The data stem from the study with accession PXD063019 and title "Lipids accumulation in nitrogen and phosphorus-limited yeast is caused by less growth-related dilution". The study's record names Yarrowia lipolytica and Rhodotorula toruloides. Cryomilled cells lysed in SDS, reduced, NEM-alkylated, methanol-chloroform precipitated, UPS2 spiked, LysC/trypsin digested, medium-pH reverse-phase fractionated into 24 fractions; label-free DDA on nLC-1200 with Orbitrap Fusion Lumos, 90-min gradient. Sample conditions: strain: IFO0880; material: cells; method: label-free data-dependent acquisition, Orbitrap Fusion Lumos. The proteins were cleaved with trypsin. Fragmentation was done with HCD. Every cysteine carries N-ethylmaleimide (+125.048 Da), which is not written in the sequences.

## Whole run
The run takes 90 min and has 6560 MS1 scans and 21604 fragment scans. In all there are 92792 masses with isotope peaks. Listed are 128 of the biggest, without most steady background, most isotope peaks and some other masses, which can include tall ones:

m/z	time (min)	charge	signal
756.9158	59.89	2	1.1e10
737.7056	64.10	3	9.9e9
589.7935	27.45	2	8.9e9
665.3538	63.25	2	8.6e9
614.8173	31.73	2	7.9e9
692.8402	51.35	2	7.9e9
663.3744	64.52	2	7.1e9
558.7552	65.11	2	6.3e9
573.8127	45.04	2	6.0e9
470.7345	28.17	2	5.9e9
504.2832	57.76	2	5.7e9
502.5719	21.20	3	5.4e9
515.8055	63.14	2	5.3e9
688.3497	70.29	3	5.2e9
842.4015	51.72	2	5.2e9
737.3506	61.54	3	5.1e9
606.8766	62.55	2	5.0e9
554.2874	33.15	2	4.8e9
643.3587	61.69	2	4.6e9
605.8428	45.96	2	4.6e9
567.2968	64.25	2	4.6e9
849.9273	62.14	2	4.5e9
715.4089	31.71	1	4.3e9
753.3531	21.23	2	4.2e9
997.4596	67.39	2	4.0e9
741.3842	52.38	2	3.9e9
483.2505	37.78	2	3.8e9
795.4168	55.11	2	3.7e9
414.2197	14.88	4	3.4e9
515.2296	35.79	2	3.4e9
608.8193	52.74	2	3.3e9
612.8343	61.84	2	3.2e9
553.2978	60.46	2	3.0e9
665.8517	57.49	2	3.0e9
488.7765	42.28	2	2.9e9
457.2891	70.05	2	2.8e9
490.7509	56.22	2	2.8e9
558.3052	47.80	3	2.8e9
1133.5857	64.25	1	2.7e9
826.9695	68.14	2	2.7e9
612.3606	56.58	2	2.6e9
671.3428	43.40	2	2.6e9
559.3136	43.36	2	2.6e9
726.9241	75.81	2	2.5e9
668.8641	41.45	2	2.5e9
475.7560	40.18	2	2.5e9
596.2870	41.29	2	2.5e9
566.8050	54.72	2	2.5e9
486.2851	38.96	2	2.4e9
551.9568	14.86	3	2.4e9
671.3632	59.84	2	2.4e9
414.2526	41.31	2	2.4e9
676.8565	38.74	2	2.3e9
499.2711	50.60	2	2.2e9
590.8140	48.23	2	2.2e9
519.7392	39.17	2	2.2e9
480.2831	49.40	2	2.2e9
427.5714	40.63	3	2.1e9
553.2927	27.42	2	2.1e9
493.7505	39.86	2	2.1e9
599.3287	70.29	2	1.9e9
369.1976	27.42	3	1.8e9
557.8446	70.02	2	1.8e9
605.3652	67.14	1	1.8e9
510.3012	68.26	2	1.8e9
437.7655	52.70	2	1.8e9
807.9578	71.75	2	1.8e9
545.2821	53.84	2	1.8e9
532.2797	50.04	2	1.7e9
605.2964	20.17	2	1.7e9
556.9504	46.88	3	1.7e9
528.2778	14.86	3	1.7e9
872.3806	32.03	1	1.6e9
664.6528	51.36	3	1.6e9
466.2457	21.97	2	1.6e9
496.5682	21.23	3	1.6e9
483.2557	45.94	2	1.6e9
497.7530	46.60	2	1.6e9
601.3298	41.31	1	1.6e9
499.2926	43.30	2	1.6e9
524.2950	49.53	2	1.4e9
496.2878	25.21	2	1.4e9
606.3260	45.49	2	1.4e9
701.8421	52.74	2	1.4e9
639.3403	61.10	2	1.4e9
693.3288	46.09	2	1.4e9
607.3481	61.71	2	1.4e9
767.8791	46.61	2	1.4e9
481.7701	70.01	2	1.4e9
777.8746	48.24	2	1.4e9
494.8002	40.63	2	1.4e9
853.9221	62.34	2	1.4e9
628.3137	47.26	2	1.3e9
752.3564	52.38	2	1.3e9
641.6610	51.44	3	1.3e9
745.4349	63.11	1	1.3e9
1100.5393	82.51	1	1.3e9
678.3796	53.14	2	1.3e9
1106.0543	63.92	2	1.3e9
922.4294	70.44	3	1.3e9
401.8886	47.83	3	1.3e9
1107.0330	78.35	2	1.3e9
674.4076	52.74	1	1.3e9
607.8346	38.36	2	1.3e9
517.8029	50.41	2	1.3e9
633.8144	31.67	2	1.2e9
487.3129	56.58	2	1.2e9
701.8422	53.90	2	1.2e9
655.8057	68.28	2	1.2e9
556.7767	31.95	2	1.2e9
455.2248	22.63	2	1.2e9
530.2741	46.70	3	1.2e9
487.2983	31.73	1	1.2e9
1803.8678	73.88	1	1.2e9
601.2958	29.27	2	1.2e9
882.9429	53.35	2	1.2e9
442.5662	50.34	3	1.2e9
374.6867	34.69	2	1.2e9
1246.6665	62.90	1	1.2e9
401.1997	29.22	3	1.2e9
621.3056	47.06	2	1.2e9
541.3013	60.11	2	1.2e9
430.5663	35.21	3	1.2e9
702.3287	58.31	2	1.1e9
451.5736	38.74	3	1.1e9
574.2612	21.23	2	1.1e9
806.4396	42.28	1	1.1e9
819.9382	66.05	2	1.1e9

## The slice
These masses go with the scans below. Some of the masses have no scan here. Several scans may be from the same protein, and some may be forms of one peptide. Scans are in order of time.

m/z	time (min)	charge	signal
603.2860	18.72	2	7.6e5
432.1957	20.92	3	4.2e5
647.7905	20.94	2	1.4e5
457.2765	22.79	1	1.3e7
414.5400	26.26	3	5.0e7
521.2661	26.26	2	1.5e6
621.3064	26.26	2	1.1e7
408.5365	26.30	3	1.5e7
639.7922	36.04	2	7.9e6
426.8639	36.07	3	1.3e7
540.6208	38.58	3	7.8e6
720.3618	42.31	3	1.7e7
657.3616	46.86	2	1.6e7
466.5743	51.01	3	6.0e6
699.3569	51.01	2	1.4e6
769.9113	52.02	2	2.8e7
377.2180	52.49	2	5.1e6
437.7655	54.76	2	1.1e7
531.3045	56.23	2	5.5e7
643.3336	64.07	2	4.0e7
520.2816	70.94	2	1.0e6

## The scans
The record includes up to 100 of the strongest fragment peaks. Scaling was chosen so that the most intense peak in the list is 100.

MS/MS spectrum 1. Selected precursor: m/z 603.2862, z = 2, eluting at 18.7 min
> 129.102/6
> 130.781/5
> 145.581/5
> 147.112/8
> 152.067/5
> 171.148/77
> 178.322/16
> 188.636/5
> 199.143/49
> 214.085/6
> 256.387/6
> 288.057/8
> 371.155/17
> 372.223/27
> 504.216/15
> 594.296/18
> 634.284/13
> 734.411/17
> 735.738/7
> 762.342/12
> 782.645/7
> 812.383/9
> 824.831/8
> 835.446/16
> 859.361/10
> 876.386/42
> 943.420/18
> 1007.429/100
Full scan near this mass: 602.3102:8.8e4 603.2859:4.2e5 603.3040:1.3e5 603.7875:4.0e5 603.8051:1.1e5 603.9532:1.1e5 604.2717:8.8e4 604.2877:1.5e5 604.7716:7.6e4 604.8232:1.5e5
Ranked matches:
1) VVMNQM(ox)DPQK	99%
Peaks accounted for:
1007.429	y(8)
171.148	a(2)
199.143	b(2)
876.386	y(7)
372.223	y(3)
943.420	y(8)-CH4SO
504.216	y(8)++
634.284	y(5)
762.342	y(6)
859.361	y(7)-NH3
812.383	y(7)-CH4SO
147.112	y(1)
129.102	y(1)-H2O

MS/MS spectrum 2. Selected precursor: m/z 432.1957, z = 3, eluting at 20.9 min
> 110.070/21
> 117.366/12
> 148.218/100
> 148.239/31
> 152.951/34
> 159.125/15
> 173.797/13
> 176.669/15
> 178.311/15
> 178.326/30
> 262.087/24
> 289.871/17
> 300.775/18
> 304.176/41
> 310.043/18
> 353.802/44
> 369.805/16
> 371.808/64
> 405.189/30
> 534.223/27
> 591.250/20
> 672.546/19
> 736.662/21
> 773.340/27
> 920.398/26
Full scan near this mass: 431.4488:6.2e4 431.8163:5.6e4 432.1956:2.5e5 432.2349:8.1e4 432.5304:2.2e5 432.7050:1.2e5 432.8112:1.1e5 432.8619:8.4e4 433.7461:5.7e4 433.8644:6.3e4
Ranked matches:
1) LNM(ox)FSTDHEGK	90%
Peaks accounted for:
534.223	y(9)++
773.340	y(7)
920.398	y(8)
110.070	Imm-H
591.250	y(10)++

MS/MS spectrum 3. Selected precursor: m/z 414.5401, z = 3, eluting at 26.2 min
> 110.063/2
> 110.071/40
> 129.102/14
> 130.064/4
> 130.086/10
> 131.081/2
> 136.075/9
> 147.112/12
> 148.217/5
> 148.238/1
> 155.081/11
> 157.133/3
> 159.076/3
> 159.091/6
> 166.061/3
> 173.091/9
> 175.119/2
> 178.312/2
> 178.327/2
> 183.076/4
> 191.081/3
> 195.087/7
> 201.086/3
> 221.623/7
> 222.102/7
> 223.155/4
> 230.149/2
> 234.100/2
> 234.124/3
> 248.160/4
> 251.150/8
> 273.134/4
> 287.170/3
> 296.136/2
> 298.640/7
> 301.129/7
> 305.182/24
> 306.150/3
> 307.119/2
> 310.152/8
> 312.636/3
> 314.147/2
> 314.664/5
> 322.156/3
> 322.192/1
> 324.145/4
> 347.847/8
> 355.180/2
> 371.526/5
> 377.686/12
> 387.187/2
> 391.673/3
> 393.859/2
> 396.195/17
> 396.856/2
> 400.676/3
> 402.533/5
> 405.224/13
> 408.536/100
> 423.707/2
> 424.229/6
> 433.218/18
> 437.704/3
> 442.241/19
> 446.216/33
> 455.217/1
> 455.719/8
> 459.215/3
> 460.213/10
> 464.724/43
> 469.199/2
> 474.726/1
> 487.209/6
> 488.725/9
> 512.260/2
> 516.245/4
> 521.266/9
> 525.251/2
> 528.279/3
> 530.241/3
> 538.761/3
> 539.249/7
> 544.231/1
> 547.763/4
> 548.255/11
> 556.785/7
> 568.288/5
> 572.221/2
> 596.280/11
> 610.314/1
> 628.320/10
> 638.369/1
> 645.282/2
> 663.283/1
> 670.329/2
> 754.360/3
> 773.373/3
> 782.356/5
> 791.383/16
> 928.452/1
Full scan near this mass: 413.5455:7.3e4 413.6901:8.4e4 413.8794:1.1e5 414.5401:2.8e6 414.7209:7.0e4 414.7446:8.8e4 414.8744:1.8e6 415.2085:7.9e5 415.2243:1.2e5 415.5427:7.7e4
Ranked matches:
1) EALHYWHGTK	99%
Peaks accounted for:
408.536	precursor-H2O+++
464.724	y(7)++
110.071	Imm-H
305.182	y(3)
442.241	y(4)
433.218	b(4)-H2O
396.195	y(6)++
791.383	y(6)
129.102	y(1)-H2O
147.112	y(1)
596.280	b(5)-H2O
548.255	b(9)++
460.213	b(7)-H2O++
628.320	y(5)
130.086	y(1)-NH3
173.091	a(2)
488.725	b(8)-H2O++
521.266	y(8)++
136.075	Imm-Y
251.150	int. LH
310.152	y(7)+++
347.847	y(8)+++
455.719	y(7)-H2O++
221.623	y(4)++
556.785	y(9)++
301.129	int. HY
539.249	b(9)-H2O++
195.087	int. HG
159.091	Imm-W
487.209	int. HYW
424.229	y(4)-H2O
782.356	b(6)-H2O
314.664	y(5)++
371.526	y(9)+++
273.134	int. HY-CO
248.160	y(2)
324.145	int. WH
223.155	int. LH-CO
183.076	b(2)-H2O
201.086	b(2)
306.150	y(5)-NH3++
287.170	y(3)-H2O
773.373	y(6)-H2O
159.076	int. GT
230.149	y(2)-H2O
387.187	y(6)-H2O++
296.136	int. HGT
131.081	int. GT-CO
512.260	y(8)-H2O++
544.231	int. YWHG
610.314	y(5)-H2O

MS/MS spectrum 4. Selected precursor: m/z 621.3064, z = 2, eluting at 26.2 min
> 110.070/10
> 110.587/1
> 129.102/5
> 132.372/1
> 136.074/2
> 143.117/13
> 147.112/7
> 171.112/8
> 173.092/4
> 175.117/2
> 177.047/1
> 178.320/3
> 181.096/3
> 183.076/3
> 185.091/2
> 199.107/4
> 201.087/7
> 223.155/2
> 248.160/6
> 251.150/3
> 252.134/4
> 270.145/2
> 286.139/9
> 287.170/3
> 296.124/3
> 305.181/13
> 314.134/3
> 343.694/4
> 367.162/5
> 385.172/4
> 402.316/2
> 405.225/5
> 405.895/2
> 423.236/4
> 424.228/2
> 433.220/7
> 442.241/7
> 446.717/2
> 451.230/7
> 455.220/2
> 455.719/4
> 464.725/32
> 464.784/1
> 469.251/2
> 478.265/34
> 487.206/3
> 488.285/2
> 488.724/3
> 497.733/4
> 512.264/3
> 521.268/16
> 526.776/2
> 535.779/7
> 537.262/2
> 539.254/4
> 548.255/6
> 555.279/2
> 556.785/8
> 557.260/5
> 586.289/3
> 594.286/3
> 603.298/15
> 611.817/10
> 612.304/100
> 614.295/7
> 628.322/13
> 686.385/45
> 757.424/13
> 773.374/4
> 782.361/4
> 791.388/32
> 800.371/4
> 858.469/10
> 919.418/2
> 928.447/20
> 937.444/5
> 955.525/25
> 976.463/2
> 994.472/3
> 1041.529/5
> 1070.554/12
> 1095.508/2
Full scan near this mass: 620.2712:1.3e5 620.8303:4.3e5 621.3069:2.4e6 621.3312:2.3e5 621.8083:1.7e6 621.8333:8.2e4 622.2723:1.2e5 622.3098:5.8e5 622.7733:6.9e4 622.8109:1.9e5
Same neutral mass as scan 3, in a different charge state and at about the same time. Shared peaks include that scan's y(2), y(3), y(4), y(5), y(6), y(7)++, y(8)++ and y(9)++.
Ranked matches:
1) EALHYWHGTK	99%
Peaks accounted for:
612.304	precursor-H2O++
464.725	y(7)++
791.388	y(6)
928.447	y(7)
521.268	y(8)++
305.181	y(3)
628.322	y(5)
110.070	Imm-H
556.785	y(9)++
451.230	b(4)
433.220	b(4)-H2O
442.241	y(4)
201.087	b(2)
614.295	b(5)
147.112	y(1)
248.160	y(2)
548.255	b(9)++
129.102	y(1)-H2O
937.444	b(7)
1041.529	y(8)
773.374	y(6)-H2O
173.092	a(2)
539.254	b(9)-H2O++
800.371	b(6)
497.733	b(8)++
782.361	b(6)-H2O
423.236	a(4)
455.719	y(7)-H2O++
251.150	int. LH
994.472	b(8)
183.076	b(2)-H2O
287.170	y(3)-H2O
488.724	b(8)-H2O++
512.264	y(8)-H2O++
1095.508	b(9)
919.418	b(7)-H2O
424.228	y(4)-H2O
136.074	Imm-Y
223.155	int. LH-CO

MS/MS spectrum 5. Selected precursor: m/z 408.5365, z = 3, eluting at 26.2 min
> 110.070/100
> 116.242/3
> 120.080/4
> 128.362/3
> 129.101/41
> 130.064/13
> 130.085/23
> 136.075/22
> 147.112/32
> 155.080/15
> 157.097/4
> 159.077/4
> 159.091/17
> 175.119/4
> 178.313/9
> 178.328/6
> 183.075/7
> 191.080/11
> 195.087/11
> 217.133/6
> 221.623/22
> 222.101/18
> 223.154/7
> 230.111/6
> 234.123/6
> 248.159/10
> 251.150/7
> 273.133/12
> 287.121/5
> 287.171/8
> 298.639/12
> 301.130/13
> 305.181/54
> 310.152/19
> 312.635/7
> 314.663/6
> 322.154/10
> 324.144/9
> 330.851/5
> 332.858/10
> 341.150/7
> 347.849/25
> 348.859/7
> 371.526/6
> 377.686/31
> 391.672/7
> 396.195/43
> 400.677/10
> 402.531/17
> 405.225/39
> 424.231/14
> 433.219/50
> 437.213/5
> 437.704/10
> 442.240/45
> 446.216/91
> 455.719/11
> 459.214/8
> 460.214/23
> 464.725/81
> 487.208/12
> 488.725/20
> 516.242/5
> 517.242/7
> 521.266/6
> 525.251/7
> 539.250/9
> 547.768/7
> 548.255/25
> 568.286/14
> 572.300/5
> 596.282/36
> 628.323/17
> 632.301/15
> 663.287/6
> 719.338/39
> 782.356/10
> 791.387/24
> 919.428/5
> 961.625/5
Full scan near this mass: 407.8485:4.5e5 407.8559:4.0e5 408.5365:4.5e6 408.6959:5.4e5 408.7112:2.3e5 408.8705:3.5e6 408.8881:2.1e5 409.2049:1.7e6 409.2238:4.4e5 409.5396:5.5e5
Relative to scan 4, this peptide measures about 18.01 Da lighter. The peaks in common include scan 4's y(1), y(2), y(3), y(4), y(5), y(6), y(7)++ and y(8)++. Moved by the same mass: scan 4's b(2) to 183.075, b(4) to 433.219, b(5) to 596.282, b(6) to 782.356, b(7) to 919.428.
Ranked matches:
1) (pyro)-EALHYWHGTK	75%
Peaks accounted for:
110.070	Imm-H
464.725	y(7)++
305.181	y(3)
433.219	b(4)
442.240	y(4)
396.195	y(6)++
129.101	y(1)-H2O
405.225	a(4)
596.282	b(5)
147.112	y(1)
347.849	y(8)+++
791.387	y(6)
460.214	b(7)++
130.085	y(1)-NH3
136.075	Imm-Y
221.623	y(4)++
488.725	b(8)++
310.152	y(7)+++
402.531	precursor-H2O+++
628.323	y(5)
159.091	Imm-W
155.080	a(2)
424.231	y(4)-H2O
568.286	a(5)
301.130	int. HY
487.208	int. HYW
298.639	b(5)++
273.133	int. HY-CO
455.719	y(7)-H2O++
195.087	int. HG
248.159	y(2)
782.356	b(6)
539.250	b(9)++
324.144	int. WH
287.171	y(3)-H2O
251.150	int. LH
223.154	int. LH-CO
183.075	b(2)
314.663	y(5)++
371.526	y(9)+++
521.266	y(8)++
919.428	b(7)
159.077	int. GT

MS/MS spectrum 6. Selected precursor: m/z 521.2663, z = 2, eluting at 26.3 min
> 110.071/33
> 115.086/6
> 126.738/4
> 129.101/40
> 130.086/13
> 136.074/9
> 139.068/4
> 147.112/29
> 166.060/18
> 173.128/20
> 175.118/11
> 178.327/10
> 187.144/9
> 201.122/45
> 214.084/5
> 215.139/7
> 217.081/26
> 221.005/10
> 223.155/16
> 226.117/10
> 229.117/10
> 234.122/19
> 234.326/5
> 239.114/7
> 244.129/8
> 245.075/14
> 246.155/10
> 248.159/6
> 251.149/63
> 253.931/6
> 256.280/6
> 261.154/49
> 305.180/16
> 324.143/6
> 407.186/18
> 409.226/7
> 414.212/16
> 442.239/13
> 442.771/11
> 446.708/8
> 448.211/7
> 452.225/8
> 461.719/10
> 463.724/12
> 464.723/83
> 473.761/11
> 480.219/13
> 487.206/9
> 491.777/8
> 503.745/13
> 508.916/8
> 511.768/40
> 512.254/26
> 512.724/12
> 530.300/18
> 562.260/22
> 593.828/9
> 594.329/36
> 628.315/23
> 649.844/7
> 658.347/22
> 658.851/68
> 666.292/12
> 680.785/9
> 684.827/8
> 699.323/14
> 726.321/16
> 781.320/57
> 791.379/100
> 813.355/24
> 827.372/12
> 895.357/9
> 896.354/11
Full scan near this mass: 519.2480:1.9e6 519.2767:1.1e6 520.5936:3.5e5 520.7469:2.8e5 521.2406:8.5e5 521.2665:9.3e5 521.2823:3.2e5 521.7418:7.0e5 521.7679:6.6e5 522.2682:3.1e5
Compared with scan 4, this peptide measures about 200.08 Da lighter. The two peak together, so the shorter may have broken off the longer in the ion source. Shared peaks include scan 4's y(1), y(2), y(3), y(4), y(5), y(6) and y(7)++. Shifted by that mass, divided by the ion's charge: scan 4's b(4) to 251.149 (b(2) here), b(5) to 414.212 (b(3) here), b(9)++ to 448.211 (b(7)++ here).
Ranked matches:
1) LHYWHGTK	99%
Peaks accounted for:
791.379	y(6)
464.723	y(7)++
251.149	b(2)
129.101	y(1)-H2O
110.071	Imm-H
147.112	y(1)
512.254	precursor-H2O++
628.315	y(5)
223.155	a(2)
305.180	y(3)
414.212	b(3)
442.239	y(4)
130.086	y(1)-NH3
487.206	int. HYW
136.074	Imm-Y
448.211	b(7)++
248.159	y(2)

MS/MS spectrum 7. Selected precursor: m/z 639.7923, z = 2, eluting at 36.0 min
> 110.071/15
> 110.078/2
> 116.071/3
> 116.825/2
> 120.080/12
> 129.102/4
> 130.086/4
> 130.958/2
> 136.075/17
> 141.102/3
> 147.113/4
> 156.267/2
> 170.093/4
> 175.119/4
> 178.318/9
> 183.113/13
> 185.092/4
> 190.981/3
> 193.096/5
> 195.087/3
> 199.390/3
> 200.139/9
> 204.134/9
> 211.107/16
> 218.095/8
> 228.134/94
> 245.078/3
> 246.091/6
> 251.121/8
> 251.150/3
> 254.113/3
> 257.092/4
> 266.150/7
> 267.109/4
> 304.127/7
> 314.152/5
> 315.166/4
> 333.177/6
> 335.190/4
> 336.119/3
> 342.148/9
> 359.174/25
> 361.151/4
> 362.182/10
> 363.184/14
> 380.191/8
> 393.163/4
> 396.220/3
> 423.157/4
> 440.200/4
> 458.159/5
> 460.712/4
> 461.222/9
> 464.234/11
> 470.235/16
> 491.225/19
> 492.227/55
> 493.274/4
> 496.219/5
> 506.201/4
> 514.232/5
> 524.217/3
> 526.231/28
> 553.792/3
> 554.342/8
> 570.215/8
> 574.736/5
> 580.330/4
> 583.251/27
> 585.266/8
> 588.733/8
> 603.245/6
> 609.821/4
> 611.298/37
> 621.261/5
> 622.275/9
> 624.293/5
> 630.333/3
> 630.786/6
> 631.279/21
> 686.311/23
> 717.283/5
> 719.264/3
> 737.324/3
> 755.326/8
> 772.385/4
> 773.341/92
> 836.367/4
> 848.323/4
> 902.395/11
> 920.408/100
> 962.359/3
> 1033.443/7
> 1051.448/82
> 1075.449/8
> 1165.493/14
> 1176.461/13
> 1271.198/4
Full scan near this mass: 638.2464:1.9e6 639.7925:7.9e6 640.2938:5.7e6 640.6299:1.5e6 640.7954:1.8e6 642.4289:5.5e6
Against scan 2, this peptide measures about 16.00 Da lighter. The peaks in common include that scan's y(7) and y(8). Moved by the same mass, divided by the ion's charge: that scan's y(9)++ to 526.231, y(10)++ to 583.251.
Ranked matches:
1) LNMFSTDHEGK	99%
Peaks accounted for:
920.408	y(8)
228.134	b(2)
773.341	y(7)
1051.448	y(9)
526.231	y(9)++
583.251	y(10)++
359.174	b(3)
686.311	y(6)
631.279	precursor-NH3++
211.107	b(2)-NH3
470.235	y(4)
110.071	Imm-H
1165.493	y(10)
120.080	Imm-F
902.395	y(8)-H2O
204.134	y(2)
200.139	a(2)
342.148	b(3)-NH3
755.326	y(7)-H2O
585.266	y(5)
1075.449	b(9)
218.095	int. NM-CO
1033.443	y(9)-H2O
333.177	y(3)
630.786	precursor-H2O++
246.091	int. NM
574.736	y(10)-NH3++
460.712	y(8)++
129.102	y(1)-H2O
267.109	int. HE
315.166	y(3)-H2O
130.086	y(1)-NH3
147.113	y(1)

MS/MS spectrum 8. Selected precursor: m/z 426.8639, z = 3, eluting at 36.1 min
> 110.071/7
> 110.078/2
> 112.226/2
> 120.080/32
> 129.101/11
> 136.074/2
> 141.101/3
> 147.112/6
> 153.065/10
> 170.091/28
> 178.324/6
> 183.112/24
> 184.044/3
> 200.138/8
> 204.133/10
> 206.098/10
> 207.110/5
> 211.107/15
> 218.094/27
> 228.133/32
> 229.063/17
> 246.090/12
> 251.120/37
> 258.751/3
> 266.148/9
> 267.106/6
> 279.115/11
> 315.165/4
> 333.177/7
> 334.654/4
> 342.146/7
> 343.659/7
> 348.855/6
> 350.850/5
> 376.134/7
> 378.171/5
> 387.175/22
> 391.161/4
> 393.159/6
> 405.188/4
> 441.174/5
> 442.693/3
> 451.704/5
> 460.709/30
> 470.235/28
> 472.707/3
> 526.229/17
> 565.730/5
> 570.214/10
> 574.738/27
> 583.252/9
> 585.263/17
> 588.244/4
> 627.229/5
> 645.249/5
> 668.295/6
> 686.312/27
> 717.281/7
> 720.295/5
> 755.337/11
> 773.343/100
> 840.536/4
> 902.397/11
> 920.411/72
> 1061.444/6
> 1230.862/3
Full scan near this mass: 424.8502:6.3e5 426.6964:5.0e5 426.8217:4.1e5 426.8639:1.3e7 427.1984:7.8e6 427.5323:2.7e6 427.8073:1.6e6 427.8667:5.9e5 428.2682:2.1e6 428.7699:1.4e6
The same neutral mass as scan 7, at another charge and at about the same time. Shared peaks include that scan's y(4), y(5), y(6), y(7), y(8), y(8)++, y(9)++ and y(10)++.
Ranked matches:
1) LNMFSTDHEGK	99%
Peaks accounted for:
773.343	y(7)
920.411	y(8)
251.120	int. MF-CO
120.080	Imm-F
228.133	b(2)
460.709	y(8)++
470.235	y(4)
574.738	y(10)-NH3++
218.094	int. NM-CO
686.312	y(6)
387.175	y(7)++
585.263	y(5)
526.229	y(9)++
211.107	b(2)-NH3
246.090	int. NM
902.397	y(8)-H2O
279.115	int. MF
129.101	y(1)-H2O
755.337	y(7)-H2O
204.133	y(2)
583.252	y(10)++
200.138	a(2)
110.071	Imm-H
343.659	y(6)++
342.146	b(3)-NH3
333.177	y(3)
267.106	int. HE
668.295	y(6)-H2O
147.112	y(1)
393.159	int. NMF
441.174	int. STDH
378.171	y(7)-H2O++
451.704	y(8)-H2O++
315.165	y(3)-H2O
334.654	y(6)-H2O++

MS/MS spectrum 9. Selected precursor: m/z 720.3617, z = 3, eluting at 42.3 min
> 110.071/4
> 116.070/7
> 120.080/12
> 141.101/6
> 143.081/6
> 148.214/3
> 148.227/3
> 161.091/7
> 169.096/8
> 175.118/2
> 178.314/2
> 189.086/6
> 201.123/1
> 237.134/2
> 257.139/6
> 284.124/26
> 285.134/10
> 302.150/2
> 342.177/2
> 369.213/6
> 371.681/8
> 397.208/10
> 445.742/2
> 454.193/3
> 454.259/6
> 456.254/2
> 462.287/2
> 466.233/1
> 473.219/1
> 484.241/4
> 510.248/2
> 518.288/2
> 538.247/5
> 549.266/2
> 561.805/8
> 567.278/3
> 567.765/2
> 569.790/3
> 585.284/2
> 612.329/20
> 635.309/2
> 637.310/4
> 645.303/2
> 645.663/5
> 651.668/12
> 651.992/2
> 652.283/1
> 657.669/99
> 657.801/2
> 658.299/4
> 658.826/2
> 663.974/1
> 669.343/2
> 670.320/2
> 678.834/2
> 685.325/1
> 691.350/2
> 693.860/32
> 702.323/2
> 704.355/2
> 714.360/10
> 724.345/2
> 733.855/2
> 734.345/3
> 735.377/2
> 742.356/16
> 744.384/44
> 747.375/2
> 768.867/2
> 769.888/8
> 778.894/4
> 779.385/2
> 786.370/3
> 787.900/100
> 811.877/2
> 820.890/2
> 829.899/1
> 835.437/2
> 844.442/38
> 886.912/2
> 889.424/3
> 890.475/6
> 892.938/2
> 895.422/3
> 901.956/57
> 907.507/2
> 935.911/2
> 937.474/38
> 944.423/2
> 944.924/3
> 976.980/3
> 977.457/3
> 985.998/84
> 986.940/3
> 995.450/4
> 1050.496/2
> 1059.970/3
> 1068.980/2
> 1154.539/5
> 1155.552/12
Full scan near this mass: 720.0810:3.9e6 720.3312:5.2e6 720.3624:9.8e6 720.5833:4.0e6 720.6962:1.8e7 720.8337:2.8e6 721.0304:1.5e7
Ranked matches:
1) STPADLSTYTSQPPTRPSPR	99%
Peaks accounted for:
787.900	y(14)++
657.669	y(18)+++
985.998	y(18)++
901.956	y(16)++
744.384	y(13)++
937.474	y(17)++
844.442	y(15)++
693.860	y(12)++
284.124	int. PAD
612.329	y(11)++
714.360	precursor-H2O+++
397.208	int. PADL
169.096	int. PA
561.805	y(10)++
161.091	a(2)
189.086	b(2)
454.259	y(8)++
141.101	int. PA-CO
484.241	int. PADLS
778.894	y(14)-H2O++
567.278	b(6)-H2O
454.193	b(5)-H2O
518.288	y(9)++
691.350	y(19)+++
456.254	y(4)
342.177	y(3)-NH3
585.284	b(6)
835.437	y(15)-H2O++
907.507	y(8)
735.377	y(13)-H2O++
779.385	y(14)-NH3++
445.742	y(8)-NH3++
175.118	y(1)
201.123	int. LS

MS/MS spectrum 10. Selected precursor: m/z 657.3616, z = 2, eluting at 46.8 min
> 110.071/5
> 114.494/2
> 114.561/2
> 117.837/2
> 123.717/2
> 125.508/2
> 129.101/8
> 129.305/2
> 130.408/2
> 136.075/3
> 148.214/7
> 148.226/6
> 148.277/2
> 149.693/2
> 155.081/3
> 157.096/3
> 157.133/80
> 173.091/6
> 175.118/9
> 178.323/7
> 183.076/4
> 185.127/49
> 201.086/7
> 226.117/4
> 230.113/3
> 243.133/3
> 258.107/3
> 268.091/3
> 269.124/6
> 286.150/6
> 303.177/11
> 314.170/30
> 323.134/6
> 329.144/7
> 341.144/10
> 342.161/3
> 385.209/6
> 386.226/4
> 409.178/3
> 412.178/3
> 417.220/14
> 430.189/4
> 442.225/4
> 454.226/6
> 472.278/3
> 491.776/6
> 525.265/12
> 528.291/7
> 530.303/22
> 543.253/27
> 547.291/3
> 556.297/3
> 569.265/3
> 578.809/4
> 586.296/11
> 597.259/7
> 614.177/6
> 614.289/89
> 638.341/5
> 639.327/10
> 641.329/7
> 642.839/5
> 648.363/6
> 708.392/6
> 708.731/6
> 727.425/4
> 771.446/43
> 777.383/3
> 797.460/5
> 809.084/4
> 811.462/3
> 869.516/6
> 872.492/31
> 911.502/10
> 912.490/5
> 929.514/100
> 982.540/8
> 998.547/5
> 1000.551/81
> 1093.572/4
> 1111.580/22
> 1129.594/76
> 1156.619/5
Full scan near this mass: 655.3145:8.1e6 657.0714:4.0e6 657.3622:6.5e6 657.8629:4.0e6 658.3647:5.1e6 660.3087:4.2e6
Ranked matches:
1) AIEAGTIQLNGAR	99%
Peaks accounted for:
929.514	y(9)
1000.551	y(10)
157.133	a(2)
1129.594	y(11)
185.127	b(2)
771.446	y(7)
872.492	y(8)
314.170	b(3)
530.303	y(5)
1111.580	y(11)-H2O
417.220	y(4)
525.265	b(6)-H2O
303.177	y(3)
911.502	y(9)-H2O
175.118	y(1)
982.540	y(10)-H2O
641.329	y(6)-NH3
201.086	int. EA
491.776	y(10)-H2O++
286.150	y(3)-NH3
173.091	int. EA-CO
385.209	b(4)
912.490	y(9)-NH3
386.226	y(7)++
183.076	int. EA-H2O
442.225	b(5)
258.107	int. EAG
243.133	int. IE
556.297	y(11)-H2O++
230.113	int. AGT

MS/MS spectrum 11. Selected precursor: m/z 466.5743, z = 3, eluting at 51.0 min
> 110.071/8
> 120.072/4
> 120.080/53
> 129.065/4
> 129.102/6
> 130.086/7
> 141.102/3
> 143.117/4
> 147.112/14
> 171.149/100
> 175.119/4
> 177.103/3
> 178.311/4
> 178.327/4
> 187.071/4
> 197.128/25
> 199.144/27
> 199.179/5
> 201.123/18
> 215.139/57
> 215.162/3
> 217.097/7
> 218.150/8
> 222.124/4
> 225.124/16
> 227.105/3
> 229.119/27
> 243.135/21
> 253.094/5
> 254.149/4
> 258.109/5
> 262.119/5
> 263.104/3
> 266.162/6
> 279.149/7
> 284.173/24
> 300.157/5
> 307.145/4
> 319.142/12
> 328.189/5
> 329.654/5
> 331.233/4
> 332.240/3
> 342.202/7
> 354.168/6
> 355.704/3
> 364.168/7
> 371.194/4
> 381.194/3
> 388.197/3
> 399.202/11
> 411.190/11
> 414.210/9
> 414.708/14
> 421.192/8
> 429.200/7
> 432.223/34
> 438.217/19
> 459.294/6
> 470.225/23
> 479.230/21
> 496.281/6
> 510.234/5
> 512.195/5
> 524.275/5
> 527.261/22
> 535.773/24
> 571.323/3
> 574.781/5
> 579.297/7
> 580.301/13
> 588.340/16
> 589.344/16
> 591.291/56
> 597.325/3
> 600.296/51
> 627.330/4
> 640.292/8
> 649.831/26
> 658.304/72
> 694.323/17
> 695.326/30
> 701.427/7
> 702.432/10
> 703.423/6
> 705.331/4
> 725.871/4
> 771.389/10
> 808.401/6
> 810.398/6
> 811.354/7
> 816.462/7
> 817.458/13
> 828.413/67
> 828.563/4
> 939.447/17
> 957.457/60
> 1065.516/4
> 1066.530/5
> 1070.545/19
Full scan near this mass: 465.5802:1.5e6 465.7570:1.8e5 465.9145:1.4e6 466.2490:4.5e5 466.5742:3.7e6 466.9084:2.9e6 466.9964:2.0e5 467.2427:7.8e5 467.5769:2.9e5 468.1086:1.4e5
Ranked matches:
1) VVEIEGIMQDHK	99%
Peaks accounted for:
171.149	a(2)
658.304	y(5)
828.413	y(7)
957.457	y(8)
215.139	int. EI-CO
591.291	y(10)-H2O++
600.296	y(10)++
199.144	b(2)
229.119	int. VE
649.831	y(11)++
535.773	y(9)++
284.173	y(2)
470.225	y(8)-H2O++
527.261	y(4)
479.230	y(8)++
243.135	int. EI
1070.545	y(9)
201.123	int. VE-CO
939.447	y(8)-H2O
225.124	int. EI-H2O
414.708	y(7)++
147.112	y(1)
399.202	y(3)
771.389	y(6)
640.292	y(5)-H2O
110.071	Imm-H
130.086	y(1)-NH3
429.200	int. EIEG
266.162	y(2)-H2O
810.398	y(7)-H2O
129.102	y(1)-H2O
329.654	y(5)++
328.189	b(3)
510.234	y(4)-NH3
253.094	int. DH
300.157	int. IEG
512.195	int. MQDH
627.330	b(6)
187.071	int. EG
381.194	y(3)-H2O

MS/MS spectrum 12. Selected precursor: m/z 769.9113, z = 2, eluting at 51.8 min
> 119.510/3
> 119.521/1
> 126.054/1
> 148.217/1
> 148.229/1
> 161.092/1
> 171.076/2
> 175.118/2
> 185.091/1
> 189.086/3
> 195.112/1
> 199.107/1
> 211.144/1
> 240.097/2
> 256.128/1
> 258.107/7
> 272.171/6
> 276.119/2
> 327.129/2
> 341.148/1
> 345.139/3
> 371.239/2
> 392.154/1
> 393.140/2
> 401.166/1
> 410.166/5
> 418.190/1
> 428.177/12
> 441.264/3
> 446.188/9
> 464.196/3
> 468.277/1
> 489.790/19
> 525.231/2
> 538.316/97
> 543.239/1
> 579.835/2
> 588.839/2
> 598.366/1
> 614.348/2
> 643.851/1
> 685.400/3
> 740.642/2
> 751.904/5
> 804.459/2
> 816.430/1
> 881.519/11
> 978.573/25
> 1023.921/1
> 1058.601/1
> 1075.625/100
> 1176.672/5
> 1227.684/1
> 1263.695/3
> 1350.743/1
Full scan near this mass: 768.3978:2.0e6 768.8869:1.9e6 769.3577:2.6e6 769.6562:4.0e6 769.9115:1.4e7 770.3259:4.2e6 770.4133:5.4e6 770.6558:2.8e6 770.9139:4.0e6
Ranked matches:
1) TSSSTPPPVSNIVPR	99%
Peaks accounted for:
1075.625	y(10)
538.316	y(10)++
978.573	y(9)
489.790	y(9)++
881.519	y(8)
446.188	b(5)-H2O
258.107	b(3)-H2O
272.171	y(2)
1176.672	y(11)
685.400	y(6)
441.264	y(8)++
1263.695	y(12)
345.139	b(4)-H2O
464.196	b(5)
189.086	b(2)
171.076	b(2)-H2O
588.839	y(11)++
371.239	y(3)
579.835	y(11)-H2O++
175.118	y(1)
276.119	b(3)
543.239	b(6)-H2O
199.107	int. TP
161.092	a(2)
598.366	y(5)
1058.601	y(10)-NH3
195.112	int. PP
1350.743	y(13)

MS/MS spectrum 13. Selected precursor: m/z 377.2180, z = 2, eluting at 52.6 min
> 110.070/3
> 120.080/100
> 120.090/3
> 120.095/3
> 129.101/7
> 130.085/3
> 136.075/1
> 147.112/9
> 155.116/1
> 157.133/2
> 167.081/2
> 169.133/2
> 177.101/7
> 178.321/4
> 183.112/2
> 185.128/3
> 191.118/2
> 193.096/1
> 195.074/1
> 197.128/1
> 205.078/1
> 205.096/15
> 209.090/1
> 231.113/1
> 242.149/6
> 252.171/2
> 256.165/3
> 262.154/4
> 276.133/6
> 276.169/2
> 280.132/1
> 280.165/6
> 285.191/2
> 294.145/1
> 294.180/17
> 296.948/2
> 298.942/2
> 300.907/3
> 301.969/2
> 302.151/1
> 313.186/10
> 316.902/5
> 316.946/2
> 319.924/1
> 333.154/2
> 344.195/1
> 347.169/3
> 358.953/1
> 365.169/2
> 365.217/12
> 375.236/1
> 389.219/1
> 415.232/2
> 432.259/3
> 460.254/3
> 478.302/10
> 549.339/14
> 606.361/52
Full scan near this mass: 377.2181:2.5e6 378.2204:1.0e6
Ranked matches:
1) FGALAFK	99%
Peaks accounted for:
120.080	Imm-F
606.361	y(6)
294.180	y(2)
205.096	b(2)
549.339	y(5)
365.217	y(3)
313.186	int. GALA
478.302	y(4)
147.112	y(1)
129.101	y(1)-H2O
177.101	a(2)
276.133	b(3)
242.149	int. GAL
130.085	y(1)-NH3
460.254	b(5)
256.165	int. ALA
185.128	int. AL
432.259	a(5)
276.169	y(2)-H2O
157.133	int. AL-CO
389.219	b(4)

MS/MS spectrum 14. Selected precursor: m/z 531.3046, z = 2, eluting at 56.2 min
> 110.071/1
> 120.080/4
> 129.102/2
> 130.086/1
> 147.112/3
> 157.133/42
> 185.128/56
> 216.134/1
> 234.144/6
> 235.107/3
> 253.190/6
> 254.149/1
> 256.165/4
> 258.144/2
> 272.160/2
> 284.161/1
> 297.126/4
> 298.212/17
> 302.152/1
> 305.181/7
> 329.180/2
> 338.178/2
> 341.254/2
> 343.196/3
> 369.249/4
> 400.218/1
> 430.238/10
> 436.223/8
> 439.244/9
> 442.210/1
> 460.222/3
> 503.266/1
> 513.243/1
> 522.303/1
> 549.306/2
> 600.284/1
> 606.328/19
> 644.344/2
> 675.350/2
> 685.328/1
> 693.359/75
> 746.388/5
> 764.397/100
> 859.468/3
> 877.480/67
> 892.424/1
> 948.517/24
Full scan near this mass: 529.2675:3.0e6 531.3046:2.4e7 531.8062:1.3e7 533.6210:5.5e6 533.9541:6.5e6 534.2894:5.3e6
Ranked matches:
1) LAIASGLMASK	99%
Peaks accounted for:
764.397	y(8)
693.359	y(7)
877.480	y(9)
185.128	b(2)
157.133	a(2)
948.517	y(10)
606.328	y(6)
298.212	b(3)
430.238	y(9)-H2O++
439.244	y(9)++
436.223	y(4)
305.181	y(3)
234.144	y(2)
746.388	y(8)-H2O
369.249	b(4)
256.165	int. AIA
859.468	y(9)-H2O
343.196	int. AIAS
147.112	y(1)
549.306	y(5)
675.350	y(7)-H2O
341.254	a(4)
329.180	int. IASG
129.102	y(1)-H2O
272.160	int. IAS
258.144	int. SGL
338.178	y(7)-H2O++
522.303	precursor-H2O++
254.149	int. IAS-H2O
216.134	y(2)-H2O
130.086	y(1)-NH3
302.152	int. GLM

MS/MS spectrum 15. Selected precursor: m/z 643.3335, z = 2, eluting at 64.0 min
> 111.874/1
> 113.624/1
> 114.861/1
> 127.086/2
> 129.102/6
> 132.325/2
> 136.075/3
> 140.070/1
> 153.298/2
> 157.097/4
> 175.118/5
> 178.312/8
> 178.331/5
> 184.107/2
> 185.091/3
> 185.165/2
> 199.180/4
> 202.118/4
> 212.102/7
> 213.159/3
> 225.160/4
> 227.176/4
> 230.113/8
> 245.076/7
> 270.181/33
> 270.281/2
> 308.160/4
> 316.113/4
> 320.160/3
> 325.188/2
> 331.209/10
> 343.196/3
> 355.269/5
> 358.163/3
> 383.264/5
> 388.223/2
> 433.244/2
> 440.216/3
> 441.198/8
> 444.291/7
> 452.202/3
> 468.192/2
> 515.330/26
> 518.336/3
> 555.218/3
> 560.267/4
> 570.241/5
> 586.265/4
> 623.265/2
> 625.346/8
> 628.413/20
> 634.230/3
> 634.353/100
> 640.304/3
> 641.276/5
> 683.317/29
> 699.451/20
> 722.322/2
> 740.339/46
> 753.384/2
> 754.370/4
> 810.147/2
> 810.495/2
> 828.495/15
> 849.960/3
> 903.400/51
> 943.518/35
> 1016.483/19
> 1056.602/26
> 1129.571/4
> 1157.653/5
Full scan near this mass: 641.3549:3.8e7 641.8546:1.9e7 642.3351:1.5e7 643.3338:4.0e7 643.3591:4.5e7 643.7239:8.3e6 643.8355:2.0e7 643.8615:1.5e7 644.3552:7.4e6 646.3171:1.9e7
Ranked matches:
1) GVLLYGPPGCGK	99%
Peaks accounted for:
903.400	y(8)
740.339	y(7)
270.181	b(3)
683.317	y(6)
1016.483	y(9)
129.102	a(2)
383.264	b(4)
355.269	a(4)
586.265	y(5)
1129.571	y(10)
157.097	b(2)
452.202	y(8)++
136.075	Imm-Y
Likely also present: QTIDEAIALGVR, 2+, precursor 643.36. Ions: y(1) 175.118, b(2) 230.113, y(3) 331.209, b(3) 343.196, y(4) 444.291, y(5) 515.330, y(6) 628.413, y(7) 699.451, y(8) 828.495, y(9) 943.518, y(10) 1056.602, y(11) 1157.653

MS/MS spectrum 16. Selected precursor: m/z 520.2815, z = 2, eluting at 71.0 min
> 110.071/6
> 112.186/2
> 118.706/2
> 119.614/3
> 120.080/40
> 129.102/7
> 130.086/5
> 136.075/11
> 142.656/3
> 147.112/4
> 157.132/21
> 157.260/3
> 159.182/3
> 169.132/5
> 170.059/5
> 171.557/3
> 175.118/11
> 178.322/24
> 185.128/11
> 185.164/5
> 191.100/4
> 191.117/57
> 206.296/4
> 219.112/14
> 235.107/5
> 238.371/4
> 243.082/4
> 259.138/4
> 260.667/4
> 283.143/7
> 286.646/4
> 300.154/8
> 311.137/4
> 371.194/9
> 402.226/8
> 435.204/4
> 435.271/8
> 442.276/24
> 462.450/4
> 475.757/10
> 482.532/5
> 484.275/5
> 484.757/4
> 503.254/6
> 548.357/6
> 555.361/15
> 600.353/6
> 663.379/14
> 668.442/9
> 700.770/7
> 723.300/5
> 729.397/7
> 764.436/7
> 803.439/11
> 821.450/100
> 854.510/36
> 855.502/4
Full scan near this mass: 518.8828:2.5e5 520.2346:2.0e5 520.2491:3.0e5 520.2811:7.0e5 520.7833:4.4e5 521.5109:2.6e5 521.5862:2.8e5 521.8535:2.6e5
Ranked matches:
1) AFGTDIFLR	99%
Peaks accounted for:
821.450	y(7)
191.117	a(2)
120.080	Imm-F
663.379	y(5)
219.112	b(2)
803.439	y(7)-H2O
175.118	y(1)
475.757	y(8)-H2O++
402.226	y(7)-H2O++
435.271	y(3)
764.436	y(6)
548.357	y(4)
484.757	y(8)++

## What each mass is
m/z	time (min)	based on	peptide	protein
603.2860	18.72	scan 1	VVMNQM(ox)DPQK	RHTO0S09e02828g1_1 (A0A061BBM6)
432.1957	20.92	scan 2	LNM(ox)FSTDHEGK	Mitochondrial proton/calcium exchanger protein (A0A0K3CEH2)
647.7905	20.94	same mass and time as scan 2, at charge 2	LNM(ox)FSTDHEGK	Mitochondrial proton/calcium exchanger protein (A0A0K3CEH2)
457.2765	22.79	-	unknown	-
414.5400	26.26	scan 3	EALHYWHGTK	Mitochondrial proton/calcium exchanger protein (A0A0K3CEH2)
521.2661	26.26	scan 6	LHYWHGTK	Mitochondrial proton/calcium exchanger protein (A0A0K3CEH2)
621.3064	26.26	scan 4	EALHYWHGTK	Mitochondrial proton/calcium exchanger protein (A0A0K3CEH2)
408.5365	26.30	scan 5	(pyro)-EALHYWHGTK (uncertain)	Mitochondrial proton/calcium exchanger protein (A0A0K3CEH2), if the peptide is right
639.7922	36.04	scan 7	LNMFSTDHEGK	Mitochondrial proton/calcium exchanger protein (A0A0K3CEH2)
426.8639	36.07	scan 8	LNMFSTDHEGK	Mitochondrial proton/calcium exchanger protein (A0A0K3CEH2)
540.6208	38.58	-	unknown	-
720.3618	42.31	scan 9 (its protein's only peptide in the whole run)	STPADLSTYTSQPPTRPSPR	LIM zinc-binding domain-containing protein (A0A2T0A509) (rests on one peptide)
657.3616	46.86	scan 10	AIEAGTIQLNGAR	Tyrosine--tRNA ligase (A0A0K3C8H5)
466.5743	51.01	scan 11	VVEIEGIMQDHK	Tyrosine--tRNA ligase (A0A0K3C8H5)
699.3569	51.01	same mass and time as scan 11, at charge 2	VVEIEGIMQDHK	Tyrosine--tRNA ligase (A0A0K3C8H5)
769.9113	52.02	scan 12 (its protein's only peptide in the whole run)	TSSSTPPPVSNIVPR	non-specific serine/threonine protein kinase (A0A0K3CLW8) (rests on one peptide)
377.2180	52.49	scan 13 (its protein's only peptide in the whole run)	FGALAFK	Putative vacuolar membrane protein (A0A2T0AAY2) (rests on one peptide)
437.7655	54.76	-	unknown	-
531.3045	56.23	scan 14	LAIASGLMASK	Tyrosine--tRNA ligase (A0A0K3C8H5)
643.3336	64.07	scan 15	GVLLYGPPGCGK	RHTO0S09e02828g1_1 (A0A061BBM6)
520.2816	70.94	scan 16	AFGTDIFLR	Mitochondrial proton/calcium exchanger protein (A0A0K3CEH2)

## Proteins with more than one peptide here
- Scans 1 and 15: 2 peptides of RHTO0S09e02828g1_1 (RHTO0S_09e02828g, A0A061BBM6). These scans cover residues 30-39 and 125-136 of its 362 residues.
- Scans 2, 3, 4, 6, 7, 8 and 16: 4 peptides of Mitochondrial proton/calcium exchanger protein (FGENESH: predicted gene_7.365, A0A0K3CEH2). These scans cover residues 134-143, 310-318 and 629-639 of its 756 residues. Scan 5 may belong here too.
- Scans 10, 11 and 14: 3 peptides of Tyrosine--tRNA ligase (FGENESH: predicted gene_3.341, A0A0K3C8H5). These scans cover residues 334-345, 431-441 and 447-459 of its 495 residues.